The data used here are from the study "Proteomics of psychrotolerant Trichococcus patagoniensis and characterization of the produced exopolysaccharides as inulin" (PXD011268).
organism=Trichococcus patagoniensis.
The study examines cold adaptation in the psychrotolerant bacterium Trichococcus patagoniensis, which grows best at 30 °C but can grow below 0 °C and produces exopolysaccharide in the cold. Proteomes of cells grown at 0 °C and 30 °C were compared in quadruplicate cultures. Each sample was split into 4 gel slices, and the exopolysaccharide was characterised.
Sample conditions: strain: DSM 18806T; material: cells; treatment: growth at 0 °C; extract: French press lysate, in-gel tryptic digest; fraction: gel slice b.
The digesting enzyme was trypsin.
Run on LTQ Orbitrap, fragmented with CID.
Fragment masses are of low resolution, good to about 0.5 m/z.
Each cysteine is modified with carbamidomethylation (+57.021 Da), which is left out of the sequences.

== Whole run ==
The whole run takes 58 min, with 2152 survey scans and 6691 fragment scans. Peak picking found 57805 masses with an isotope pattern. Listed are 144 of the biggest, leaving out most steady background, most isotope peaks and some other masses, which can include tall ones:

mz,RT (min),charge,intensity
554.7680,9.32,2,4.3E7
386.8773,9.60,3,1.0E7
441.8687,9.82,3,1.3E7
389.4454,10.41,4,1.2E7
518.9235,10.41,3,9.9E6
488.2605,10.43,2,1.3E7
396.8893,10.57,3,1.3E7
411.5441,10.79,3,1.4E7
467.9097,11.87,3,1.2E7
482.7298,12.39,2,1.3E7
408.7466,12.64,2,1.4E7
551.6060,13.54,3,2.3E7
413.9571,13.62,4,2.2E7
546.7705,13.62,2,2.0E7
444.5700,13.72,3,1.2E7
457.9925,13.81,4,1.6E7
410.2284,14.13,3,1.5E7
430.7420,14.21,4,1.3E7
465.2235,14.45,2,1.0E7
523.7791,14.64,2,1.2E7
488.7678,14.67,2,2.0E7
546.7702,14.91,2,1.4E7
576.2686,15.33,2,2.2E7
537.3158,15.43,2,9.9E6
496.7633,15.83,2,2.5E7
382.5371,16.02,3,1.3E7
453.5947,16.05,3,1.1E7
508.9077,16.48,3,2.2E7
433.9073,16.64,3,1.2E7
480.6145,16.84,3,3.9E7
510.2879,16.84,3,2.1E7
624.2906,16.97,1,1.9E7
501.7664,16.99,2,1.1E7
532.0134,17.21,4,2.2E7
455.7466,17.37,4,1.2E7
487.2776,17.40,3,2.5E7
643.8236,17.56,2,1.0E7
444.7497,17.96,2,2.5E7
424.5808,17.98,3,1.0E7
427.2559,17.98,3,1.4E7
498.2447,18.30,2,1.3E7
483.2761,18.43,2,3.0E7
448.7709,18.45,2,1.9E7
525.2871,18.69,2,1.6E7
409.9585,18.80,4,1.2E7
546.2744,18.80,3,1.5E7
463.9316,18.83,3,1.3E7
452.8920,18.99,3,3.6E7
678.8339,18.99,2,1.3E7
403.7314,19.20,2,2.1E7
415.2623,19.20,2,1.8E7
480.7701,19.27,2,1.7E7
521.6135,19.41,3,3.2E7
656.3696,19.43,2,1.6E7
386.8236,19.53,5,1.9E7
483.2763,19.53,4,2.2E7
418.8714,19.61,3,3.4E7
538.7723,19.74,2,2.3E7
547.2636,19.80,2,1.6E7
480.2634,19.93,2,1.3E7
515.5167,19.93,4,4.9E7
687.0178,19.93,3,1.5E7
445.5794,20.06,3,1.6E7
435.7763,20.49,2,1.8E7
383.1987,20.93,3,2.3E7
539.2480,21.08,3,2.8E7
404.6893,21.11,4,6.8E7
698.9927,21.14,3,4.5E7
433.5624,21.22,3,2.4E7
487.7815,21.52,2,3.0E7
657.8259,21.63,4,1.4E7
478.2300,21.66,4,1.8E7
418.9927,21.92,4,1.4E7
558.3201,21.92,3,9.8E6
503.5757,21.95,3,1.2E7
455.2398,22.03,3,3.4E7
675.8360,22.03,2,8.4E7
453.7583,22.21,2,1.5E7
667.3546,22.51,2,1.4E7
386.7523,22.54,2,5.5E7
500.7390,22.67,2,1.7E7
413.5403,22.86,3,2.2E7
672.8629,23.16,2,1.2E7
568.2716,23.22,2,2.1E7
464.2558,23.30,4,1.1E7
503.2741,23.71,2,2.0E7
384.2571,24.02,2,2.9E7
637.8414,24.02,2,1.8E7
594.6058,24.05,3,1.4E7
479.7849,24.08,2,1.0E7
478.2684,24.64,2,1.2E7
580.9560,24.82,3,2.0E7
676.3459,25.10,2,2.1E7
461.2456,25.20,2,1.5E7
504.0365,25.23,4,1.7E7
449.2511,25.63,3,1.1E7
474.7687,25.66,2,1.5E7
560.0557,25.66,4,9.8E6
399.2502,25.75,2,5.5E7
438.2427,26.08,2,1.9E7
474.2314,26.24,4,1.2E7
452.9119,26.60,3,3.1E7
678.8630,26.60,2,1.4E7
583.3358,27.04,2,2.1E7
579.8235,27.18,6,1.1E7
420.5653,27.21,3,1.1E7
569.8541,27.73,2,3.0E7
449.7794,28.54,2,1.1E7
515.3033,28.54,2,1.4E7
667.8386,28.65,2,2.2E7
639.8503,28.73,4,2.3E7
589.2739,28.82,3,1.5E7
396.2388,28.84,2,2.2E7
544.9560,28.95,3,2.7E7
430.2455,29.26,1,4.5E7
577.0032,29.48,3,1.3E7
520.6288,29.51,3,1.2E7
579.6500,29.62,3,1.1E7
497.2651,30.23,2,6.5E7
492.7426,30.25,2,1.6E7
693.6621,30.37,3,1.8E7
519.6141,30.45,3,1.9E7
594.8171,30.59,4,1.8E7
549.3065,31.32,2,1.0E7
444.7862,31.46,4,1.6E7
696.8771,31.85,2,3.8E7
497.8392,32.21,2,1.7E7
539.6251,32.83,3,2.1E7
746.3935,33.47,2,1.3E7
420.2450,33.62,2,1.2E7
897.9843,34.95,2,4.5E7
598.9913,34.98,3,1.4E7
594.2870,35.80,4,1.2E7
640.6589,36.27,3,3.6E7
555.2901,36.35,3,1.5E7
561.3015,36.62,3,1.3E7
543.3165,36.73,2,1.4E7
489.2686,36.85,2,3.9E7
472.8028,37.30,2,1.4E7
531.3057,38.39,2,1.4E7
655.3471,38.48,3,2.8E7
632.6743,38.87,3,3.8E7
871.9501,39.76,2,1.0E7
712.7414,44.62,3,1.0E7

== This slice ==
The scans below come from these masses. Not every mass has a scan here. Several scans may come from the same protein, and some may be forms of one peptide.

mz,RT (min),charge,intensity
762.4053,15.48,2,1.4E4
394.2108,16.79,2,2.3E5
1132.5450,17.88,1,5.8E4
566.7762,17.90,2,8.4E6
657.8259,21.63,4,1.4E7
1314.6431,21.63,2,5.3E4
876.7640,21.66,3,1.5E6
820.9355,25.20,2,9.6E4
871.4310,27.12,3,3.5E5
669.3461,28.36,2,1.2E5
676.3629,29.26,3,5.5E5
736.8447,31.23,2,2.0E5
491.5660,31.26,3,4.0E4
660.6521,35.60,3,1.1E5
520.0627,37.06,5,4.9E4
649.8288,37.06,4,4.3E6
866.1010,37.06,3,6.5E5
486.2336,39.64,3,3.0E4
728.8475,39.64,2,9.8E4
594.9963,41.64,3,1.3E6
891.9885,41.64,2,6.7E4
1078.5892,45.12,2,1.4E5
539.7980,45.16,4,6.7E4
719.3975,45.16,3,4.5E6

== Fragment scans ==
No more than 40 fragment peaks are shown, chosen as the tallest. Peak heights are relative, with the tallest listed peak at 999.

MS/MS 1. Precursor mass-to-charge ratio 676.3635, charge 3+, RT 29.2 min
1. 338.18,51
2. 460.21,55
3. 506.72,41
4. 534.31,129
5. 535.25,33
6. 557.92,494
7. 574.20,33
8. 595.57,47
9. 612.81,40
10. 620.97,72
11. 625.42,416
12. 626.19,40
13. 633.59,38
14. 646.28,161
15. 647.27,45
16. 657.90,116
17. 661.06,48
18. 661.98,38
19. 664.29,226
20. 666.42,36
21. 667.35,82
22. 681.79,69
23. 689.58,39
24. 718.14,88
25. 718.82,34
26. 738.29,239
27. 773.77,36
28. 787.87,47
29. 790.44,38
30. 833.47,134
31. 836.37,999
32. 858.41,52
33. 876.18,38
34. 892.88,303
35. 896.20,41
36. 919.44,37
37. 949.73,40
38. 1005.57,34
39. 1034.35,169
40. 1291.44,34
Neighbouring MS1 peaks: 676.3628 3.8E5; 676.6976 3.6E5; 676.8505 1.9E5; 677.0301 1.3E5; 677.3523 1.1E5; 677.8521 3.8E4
ID: QNLPVLAGTVDETDEKVAK
ID confidence: high
Source protein: Transketolase (C8U37_11147, A0A2T5IJH5)
Fragment assignments: y5 574.20, y6 +D 689.58, y7 +T 790.44, y8 +E 919.44, y8^2+ 460.21, y9 +D 1034.35, y12 +GTV 1291.44, y12^2+ 646.28, y13^2+ +A 681.79, y14^2+ +L 738.29, y15^2+ +V 787.87, y16^2+ +P 836.37, y16^3+ 557.92, y17^2+ +L 892.88, b3-18 338.18, b5-18 534.31, b13-18^2+ 661.06

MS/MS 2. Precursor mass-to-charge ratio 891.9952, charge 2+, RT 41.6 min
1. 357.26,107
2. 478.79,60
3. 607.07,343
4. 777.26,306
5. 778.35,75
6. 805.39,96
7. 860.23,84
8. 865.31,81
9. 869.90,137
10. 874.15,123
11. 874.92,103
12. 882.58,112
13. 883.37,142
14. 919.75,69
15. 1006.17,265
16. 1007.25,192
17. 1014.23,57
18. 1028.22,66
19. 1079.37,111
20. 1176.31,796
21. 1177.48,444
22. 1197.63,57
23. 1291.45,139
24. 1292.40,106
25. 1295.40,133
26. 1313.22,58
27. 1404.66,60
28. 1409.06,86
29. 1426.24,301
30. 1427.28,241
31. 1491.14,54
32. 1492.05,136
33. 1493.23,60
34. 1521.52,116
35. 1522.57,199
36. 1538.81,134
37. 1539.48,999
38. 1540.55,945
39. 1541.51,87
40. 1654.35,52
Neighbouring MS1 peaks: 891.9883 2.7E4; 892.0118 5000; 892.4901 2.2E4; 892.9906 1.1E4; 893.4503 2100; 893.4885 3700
ID: KYSLDGISNTFSIIPK
ID confidence: high
Source protein: Formate acetyltransferase (C8U37_10827, A0A2T5IKY9)
Fragment assignments: y3 +IPK 357.26, y7 805.39, y9 +SN 1006.17, y11 +GI 1176.31, y12 +D 1291.45, y13 +L 1404.66, b5 607.07, b7 +GI 777.26, b10 +SNT 1079.37, b12 +FS 1313.22, b13 +I 1426.24, b14 +I 1539.48, b12-18 1295.40, b14-18 1521.52, b14-17 1522.57, p-18^2+ 882.58, b7 iso1 778.35, y9 iso1 1007.25, y11 iso1 1177.48, y12 iso1 1292.40, b13 iso1 1427.28, b14 iso1 1540.55

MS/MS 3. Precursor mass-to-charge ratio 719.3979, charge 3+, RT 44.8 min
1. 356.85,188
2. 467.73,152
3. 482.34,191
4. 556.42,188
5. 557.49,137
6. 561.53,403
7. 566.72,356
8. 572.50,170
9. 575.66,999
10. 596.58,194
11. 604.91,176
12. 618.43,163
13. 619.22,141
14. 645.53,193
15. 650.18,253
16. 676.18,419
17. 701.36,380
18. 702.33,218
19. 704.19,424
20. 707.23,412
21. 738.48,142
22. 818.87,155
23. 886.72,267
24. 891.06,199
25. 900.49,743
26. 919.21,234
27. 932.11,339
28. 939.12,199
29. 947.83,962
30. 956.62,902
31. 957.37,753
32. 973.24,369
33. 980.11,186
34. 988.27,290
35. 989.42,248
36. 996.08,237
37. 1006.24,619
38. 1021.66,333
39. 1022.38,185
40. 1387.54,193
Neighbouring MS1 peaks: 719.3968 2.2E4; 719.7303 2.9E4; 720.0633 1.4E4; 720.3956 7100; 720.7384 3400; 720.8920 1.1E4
Compared with scan 2, this peptide measures about 373.20 Da heavier. Shared peaks include that scan's y3 and y9. Moved by the same mass: scan 2's b5 to 980.11 (b8 here).
ID: IPYKYSLDGISNTFSIIPK
ID confidence: high
Source protein: Formate acetyltransferase (C8U37_10827, A0A2T5IKY9)
Fragment assignments: y3 +IPK 356.85, y6 +FSI 704.19, y8 +NT 919.21, y9 +S 1006.24, y17^2+ 973.24, y18^2+ +P 1021.66, b8 980.11, b10^2+ +GI 575.66, b12^2+ +SN 676.18, b16^2+ 900.49, b17^2+ +I 956.62, y9-18 988.27, y13-17 1387.54, y15-18^2+ 818.87, b10-18^2+ 566.72, b17-18^2+ 947.83

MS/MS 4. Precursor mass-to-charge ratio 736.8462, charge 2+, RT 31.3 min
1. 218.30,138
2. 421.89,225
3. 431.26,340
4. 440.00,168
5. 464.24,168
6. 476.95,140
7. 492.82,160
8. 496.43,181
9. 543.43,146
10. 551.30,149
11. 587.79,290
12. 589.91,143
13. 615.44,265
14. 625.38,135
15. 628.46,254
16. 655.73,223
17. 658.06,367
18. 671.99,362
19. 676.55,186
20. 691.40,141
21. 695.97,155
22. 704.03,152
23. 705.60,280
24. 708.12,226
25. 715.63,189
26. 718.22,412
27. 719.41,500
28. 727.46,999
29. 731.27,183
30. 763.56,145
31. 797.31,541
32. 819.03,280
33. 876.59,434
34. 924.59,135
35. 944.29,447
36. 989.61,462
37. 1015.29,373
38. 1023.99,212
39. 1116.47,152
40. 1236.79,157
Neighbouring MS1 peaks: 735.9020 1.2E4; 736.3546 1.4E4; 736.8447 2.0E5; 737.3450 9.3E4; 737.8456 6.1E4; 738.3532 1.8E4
ID: ENLTAM(ox)MDGYIAK
ID confidence: high
Source protein: Formate acetyltransferase (C8U37_10827, A0A2T5IKY9)
Fragment assignments: y2 +AK 218.30, y5 +GYI 551.30, y7 +MD 797.31, y8 +M(ox) 944.29, y9 +A 1015.29, y10 +T 1116.47, y11^2+ +L 615.44, b4-18 440.00, b6-18 658.06, p-18^2+ 727.46

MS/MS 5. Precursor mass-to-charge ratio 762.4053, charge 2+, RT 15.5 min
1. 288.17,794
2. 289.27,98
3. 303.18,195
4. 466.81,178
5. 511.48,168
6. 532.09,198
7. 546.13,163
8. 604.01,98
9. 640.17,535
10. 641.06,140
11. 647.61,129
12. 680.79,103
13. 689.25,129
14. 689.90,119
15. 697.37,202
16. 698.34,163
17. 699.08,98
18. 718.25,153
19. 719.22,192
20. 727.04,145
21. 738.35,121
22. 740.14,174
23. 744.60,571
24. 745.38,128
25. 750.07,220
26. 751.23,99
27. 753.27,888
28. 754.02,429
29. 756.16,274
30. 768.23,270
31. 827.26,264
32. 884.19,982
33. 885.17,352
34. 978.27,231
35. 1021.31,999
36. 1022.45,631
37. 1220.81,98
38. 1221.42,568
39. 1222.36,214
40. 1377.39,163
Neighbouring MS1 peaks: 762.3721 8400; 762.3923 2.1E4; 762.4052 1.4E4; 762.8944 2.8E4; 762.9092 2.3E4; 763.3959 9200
ID: AGTSSVHGAPIGADGVK
ID confidence: fairly high
Source protein: Transketolase (C8U37_11147, A0A2T5IJH5)
Fragment assignments: y3 +GVK 303.18, y6 +GAD 546.13, y8 +PI 756.16, y9 +A 827.26, y10 +G 884.19, y11 +H 1021.31, y11^2+ 511.48, y13^2+ +SV 604.01, y14^2+ +S 647.61, y16^2+ +GT 727.04, b7 640.17, b8 +G 697.37, b9 +A 768.23, b11 +PI 978.27, b14 +GAD 1221.42, b16 +GV 1377.39, b9-18 750.07, b16^2+ or y15-18^2+ 689.25, p-18^2+ 753.27, p-17^2+ 754.02, b7 iso1 641.06, b9-18 iso1 751.23, y10 iso1 885.17, y11 iso1 1022.45, b14 iso1 1222.36

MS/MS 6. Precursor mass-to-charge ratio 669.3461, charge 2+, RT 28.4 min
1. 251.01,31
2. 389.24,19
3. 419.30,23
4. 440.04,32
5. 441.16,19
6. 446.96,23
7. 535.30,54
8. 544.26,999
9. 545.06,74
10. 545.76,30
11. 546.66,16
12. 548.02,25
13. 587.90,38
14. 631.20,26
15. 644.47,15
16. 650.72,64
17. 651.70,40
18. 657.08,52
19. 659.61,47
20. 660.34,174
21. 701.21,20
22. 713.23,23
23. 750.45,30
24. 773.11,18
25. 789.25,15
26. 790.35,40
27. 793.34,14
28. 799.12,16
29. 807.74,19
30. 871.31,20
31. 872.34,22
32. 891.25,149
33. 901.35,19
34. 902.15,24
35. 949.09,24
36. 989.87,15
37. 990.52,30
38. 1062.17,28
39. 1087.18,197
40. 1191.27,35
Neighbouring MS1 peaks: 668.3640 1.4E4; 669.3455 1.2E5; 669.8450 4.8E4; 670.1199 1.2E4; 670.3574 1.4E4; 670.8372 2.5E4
ID: YSPVTQCLLEK
ID confidence: high
Source protein: Carbamoyl-phosphate synthase large subunit (C8U37_11389, A0A2T5IIM5)
Fragment assignments: y6 790.35, y7 +T 891.25, y9 +PV 1087.18, y9^2+ 544.26, b2 +YS 251.01, b4 +PV 446.96, b5 +T 548.02, b8 +QCL 949.09, b9 +L 1062.17, b10 +E 1191.27, p-18^2+ 660.34

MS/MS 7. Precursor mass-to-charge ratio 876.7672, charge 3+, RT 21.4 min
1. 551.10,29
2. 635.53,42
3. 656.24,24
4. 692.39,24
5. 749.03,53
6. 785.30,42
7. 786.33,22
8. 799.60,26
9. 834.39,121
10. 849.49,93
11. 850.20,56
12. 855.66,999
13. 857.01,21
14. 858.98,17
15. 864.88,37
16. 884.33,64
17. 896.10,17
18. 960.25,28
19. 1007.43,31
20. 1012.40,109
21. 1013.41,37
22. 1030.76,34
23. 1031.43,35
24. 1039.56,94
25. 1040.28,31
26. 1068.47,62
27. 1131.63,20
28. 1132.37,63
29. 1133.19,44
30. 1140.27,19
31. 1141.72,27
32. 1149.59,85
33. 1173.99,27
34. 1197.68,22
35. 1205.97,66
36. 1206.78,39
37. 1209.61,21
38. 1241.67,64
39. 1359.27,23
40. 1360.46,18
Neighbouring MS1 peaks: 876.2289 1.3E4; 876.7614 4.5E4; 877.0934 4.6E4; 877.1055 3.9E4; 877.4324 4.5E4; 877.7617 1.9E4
ID: ALGREEEVQKENLTAM(ox)M(ox)DGYIAK
ID confidence: high
Source protein: Formate acetyltransferase (C8U37_10827, A0A2T5IKY9)
Fragment assignments: y8 960.25, y9 +A 1031.43, y10 +T 1132.37, b6 656.24, b7 +E 785.30, b8 +V 884.33, b9 +Q 1012.40, b12^2+ +KEN 692.39, b13^2+ +L 749.03, b18^2+ 1039.56, b20^2+ +GY 1149.59, b21^2+ +I 1205.97, b22^2+ +A 1241.67, b7 iso1 786.33, y10 iso1 1133.19

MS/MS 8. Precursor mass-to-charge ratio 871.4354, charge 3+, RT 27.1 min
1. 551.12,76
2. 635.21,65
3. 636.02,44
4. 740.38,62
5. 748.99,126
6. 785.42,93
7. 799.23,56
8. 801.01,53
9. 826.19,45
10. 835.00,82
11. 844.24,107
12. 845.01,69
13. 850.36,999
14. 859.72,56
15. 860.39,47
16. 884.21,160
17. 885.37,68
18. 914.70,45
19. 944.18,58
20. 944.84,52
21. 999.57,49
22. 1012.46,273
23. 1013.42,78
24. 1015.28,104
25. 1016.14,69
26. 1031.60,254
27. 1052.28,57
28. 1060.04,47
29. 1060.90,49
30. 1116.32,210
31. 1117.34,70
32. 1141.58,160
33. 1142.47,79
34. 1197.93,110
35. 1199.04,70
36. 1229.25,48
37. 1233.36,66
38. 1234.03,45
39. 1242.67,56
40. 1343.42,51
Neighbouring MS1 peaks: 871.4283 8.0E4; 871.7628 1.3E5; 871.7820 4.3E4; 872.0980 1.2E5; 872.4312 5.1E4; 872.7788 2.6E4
Relative to scan 7, this peptide measures about 16.00 Da lighter. The peaks in common include scan 7's b8, b9 and b13^2+. Shifted by that mass, divided by the ion's charge: that scan's b18^2+ to 1031.60, b20^2+ to 1141.58, b21^2+ to 1197.93, b22^2+ to 1233.36, y8 to 944.18.
ID: ALGREEEVQKENLTAMM(ox)DGYIAK
ID confidence: low
Next best: ALGREEEVQKENLTAM(ox)MDGYIAK [low]
Same sequence; the site is what is uncertain.
Source protein: Formate acetyltransferase (C8U37_10827, A0A2T5IKY9)
Fragment assignments (best match): y5 551.12, y8 +MM(ox)D 944.18, y9 +A 1015.28, y10 +T 1116.32, y11 +L 1229.25, y12 +N 1343.42, y14^2+ +KE 801.01, b8 884.21, b9 +Q 1012.46, b11^2+ +KE 635.21, b13^2+ +NL 748.99, b15^2+ +TA 835.00, b18^2+ +MM(ox)D 1031.60, b19^2+ +G 1060.04, b20^2+ +Y 1141.58, b21^2+ +I 1197.93, b22^2+ +A 1233.36, b8 iso1 885.37, b9 iso1 1013.42, y9 iso1 1016.14, y10 iso1 1117.34

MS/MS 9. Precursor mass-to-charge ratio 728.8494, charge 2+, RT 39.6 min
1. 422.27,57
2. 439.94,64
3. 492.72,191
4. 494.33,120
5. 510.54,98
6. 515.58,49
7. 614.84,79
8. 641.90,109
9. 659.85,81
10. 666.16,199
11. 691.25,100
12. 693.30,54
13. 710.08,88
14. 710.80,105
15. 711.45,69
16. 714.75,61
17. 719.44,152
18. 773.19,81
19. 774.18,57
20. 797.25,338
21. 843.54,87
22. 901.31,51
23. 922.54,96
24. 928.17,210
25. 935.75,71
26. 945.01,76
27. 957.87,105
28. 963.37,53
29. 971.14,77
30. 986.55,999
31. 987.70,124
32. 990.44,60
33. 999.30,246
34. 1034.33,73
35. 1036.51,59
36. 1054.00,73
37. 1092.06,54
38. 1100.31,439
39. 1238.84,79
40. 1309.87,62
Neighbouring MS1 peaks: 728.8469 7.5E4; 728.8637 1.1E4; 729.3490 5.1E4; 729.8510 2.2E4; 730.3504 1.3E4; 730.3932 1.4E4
Relative to scan 4, this peptide measures about 15.99 Da lighter. The peaks in common include that scan's y7. Shifted by that mass: scan 4's y8 to 928.17, y9 to 999.30, y10 to 1100.31.
ID: ENLTAMMDGYIAK
ID confidence: high
Source protein: Formate acetyltransferase (C8U37_10827, A0A2T5IKY9)
Fragment assignments: y4 494.33, y6 +DG 666.16, y7 +M 797.25, y8 +M 928.17, y9 +A 999.30, y10 +T 1100.31, b9 963.37, b4-18 439.94, b7-18 773.19, p-18^2+ 719.44

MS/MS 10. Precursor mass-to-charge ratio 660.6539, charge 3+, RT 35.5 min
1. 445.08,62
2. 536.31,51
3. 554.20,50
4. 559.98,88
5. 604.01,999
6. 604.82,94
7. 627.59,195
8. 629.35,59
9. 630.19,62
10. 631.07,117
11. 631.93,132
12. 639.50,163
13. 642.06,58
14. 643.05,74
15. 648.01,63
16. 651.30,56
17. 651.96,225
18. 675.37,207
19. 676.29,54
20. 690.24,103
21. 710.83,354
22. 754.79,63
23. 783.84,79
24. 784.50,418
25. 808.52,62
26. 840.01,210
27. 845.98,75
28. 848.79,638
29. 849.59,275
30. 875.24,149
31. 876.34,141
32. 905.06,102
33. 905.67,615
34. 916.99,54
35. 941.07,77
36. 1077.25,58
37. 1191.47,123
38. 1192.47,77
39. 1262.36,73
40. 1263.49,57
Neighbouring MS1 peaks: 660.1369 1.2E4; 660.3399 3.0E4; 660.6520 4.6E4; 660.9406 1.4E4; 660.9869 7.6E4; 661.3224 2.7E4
ID: VAIEM(ox)ASPFGWEHYAGAK
ID confidence: fairly high
Source protein: Transketolase (C8U37_11147, A0A2T5IJH5)
Fragment assignments: y11^2+ 631.93, y12^2+ +S 675.37, y13^2+ +A 710.83, y14^2+ +M(ox) 784.50, y15^2+ +E 848.79, y16^2+ +I 905.67, y17^2+ +A 941.07, y17^3+ 627.59, y6-17 629.35, y15-18^2+ 840.01

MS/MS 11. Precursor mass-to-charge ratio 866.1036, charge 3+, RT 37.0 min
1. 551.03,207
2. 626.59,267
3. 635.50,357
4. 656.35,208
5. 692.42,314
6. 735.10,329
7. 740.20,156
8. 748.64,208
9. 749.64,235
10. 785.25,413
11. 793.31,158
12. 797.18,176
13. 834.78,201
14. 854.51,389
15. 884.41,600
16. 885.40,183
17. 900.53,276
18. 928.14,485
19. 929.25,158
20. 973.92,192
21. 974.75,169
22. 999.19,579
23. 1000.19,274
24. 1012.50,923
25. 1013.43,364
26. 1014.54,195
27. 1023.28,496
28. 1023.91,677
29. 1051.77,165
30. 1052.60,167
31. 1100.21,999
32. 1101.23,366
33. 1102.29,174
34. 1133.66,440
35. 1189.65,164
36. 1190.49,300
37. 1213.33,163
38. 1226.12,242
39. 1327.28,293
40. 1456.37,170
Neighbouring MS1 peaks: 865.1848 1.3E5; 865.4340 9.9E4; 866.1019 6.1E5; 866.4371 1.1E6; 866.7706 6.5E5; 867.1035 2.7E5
Against scan 7, this peptide measures about 31.99 Da lighter. Recurring here: that scan's b7, b8, b9, b12^2+ and b13^2+. Shifted by that mass, divided by the ion's charge: scan 7's b18^2+ to 1023.91, b20^2+ to 1133.66, y8 to 928.14, y9 to 999.19, y10 to 1100.21.
ID: ALGREEEVQKENLTAMMDGYIAK
ID confidence: high
Source protein: Formate acetyltransferase (C8U37_10827, A0A2T5IKY9)
Fragment assignments: y5 551.03, y7 +MD 797.18, y8 +M 928.14, y9 +A 999.19, y10 +T 1100.21, y11 +L 1213.33, y12 +N 1327.28, y13 +E 1456.37, b7 785.25, b8 +V 884.41, b9 +Q 1012.50, b11^2+ +KE 635.50, b12^2+ +N 692.42, b13^2+ +L 748.64, b15^2+ +TA 834.78, b16^2+ +M 900.53, b18^2+ +MD 1023.91, b19^2+ +G 1051.77, b20^2+ +Y 1133.66, b21^2+ +I 1190.49, b11-17^2+ or b11-18^2+ 626.59, b13-17^2+ or b13-18^2+ 740.20, b8 iso1 885.40, y8 iso1 929.25, y9 iso1 1000.19, b9 iso1 1013.43, y10 iso1 1101.23

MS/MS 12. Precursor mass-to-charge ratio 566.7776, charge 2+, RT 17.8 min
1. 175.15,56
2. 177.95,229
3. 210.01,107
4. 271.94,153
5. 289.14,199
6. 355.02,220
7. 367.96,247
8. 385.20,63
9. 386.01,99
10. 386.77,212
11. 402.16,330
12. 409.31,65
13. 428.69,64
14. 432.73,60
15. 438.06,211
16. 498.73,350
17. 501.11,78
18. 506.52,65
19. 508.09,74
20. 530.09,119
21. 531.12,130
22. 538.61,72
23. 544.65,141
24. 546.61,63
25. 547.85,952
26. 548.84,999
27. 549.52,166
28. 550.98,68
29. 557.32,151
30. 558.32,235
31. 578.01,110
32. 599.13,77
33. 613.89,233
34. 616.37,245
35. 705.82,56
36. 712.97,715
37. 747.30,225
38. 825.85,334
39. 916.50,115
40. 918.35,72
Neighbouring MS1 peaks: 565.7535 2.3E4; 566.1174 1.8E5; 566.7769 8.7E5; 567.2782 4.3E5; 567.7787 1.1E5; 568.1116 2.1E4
ID: EQQMDVINR
ID confidence: high
Source protein: Formate acetyltransferase (C8U37_10827, A0A2T5IKY9)
Fragment assignments: y1 +R 175.15, y2 +N 289.14, y3 +I 402.16, y4 +V 501.11, y5 +D 616.37, y6 +M 747.30, y7^2+ +Q 438.06, b3 +EQQ 386.01, y3-17 385.20, y5-17 599.13, b3-18 367.96

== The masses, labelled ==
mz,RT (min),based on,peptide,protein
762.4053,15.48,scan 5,AGTSSVHGAPIGADGVK,Transketolase (A0A2T5IJH5)
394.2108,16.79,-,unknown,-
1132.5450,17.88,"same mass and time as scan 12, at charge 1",EQQMDVINR,Formate acetyltransferase (A0A2T5IKY9)
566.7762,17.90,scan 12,EQQMDVINR,Formate acetyltransferase (A0A2T5IKY9)
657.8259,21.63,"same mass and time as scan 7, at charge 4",ALGREEEVQKENLTAM(ox)M(ox)DGYIAK,Formate acetyltransferase (A0A2T5IKY9)
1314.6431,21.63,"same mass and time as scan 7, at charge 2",ALGREEEVQKENLTAM(ox)M(ox)DGYIAK,Formate acetyltransferase (A0A2T5IKY9)
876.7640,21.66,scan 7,ALGREEEVQKENLTAM(ox)M(ox)DGYIAK,Formate acetyltransferase (A0A2T5IKY9)
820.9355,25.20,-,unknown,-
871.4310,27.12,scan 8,ALGREEEVQKENLTAMM(ox)DGYIAK (site uncertain),Formate acetyltransferase (A0A2T5IKY9)
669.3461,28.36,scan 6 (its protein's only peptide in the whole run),YSPVTQCLLEK,Carbamoyl-phosphate synthase large subunit (A0A2T5IIM5) (rests on one peptide)
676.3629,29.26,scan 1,QNLPVLAGTVDETDEKVAK,Transketolase (A0A2T5IJH5)
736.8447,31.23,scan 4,ENLTAM(ox)MDGYIAK,Formate acetyltransferase (A0A2T5IKY9)
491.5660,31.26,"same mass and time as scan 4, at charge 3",ENLTAM(ox)MDGYIAK,Formate acetyltransferase (A0A2T5IKY9)
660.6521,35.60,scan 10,VAIEM(ox)ASPFGWEHYAGAK,Transketolase (A0A2T5IJH5)
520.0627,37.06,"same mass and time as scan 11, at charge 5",ALGREEEVQKENLTAMMDGYIAK,Formate acetyltransferase (A0A2T5IKY9)
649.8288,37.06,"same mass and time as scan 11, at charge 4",ALGREEEVQKENLTAMMDGYIAK,Formate acetyltransferase (A0A2T5IKY9)
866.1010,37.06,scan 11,ALGREEEVQKENLTAMMDGYIAK,Formate acetyltransferase (A0A2T5IKY9)
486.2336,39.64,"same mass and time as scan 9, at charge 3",ENLTAMMDGYIAK,Formate acetyltransferase (A0A2T5IKY9)
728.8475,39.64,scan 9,ENLTAMMDGYIAK,Formate acetyltransferase (A0A2T5IKY9)
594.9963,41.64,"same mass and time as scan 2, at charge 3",KYSLDGISNTFSIIPK,Formate acetyltransferase (A0A2T5IKY9)
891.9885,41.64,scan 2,KYSLDGISNTFSIIPK,Formate acetyltransferase (A0A2T5IKY9)
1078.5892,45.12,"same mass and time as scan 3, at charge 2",IPYKYSLDGISNTFSIIPK,Formate acetyltransferase (A0A2T5IKY9)
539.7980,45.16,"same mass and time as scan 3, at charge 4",IPYKYSLDGISNTFSIIPK,Formate acetyltransferase (A0A2T5IKY9)
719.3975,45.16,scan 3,IPYKYSLDGISNTFSIIPK,Formate acetyltransferase (A0A2T5IKY9)

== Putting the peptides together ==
- Scans 1, 5 and 10: 3 peptides of Transketolase (C8U37_11147, A0A2T5IJH5). These scans cover residues 257-273, 521-539 and 611-628 of its 664 residues.
- Scans 2, 3, 4, 7, 8, 9, 11 and 12: 5 peptides of Formate acetyltransferase (C8U37_10827, A0A2T5IKY9). These scans cover residues 642-683 and 728-736 of its 742 residues.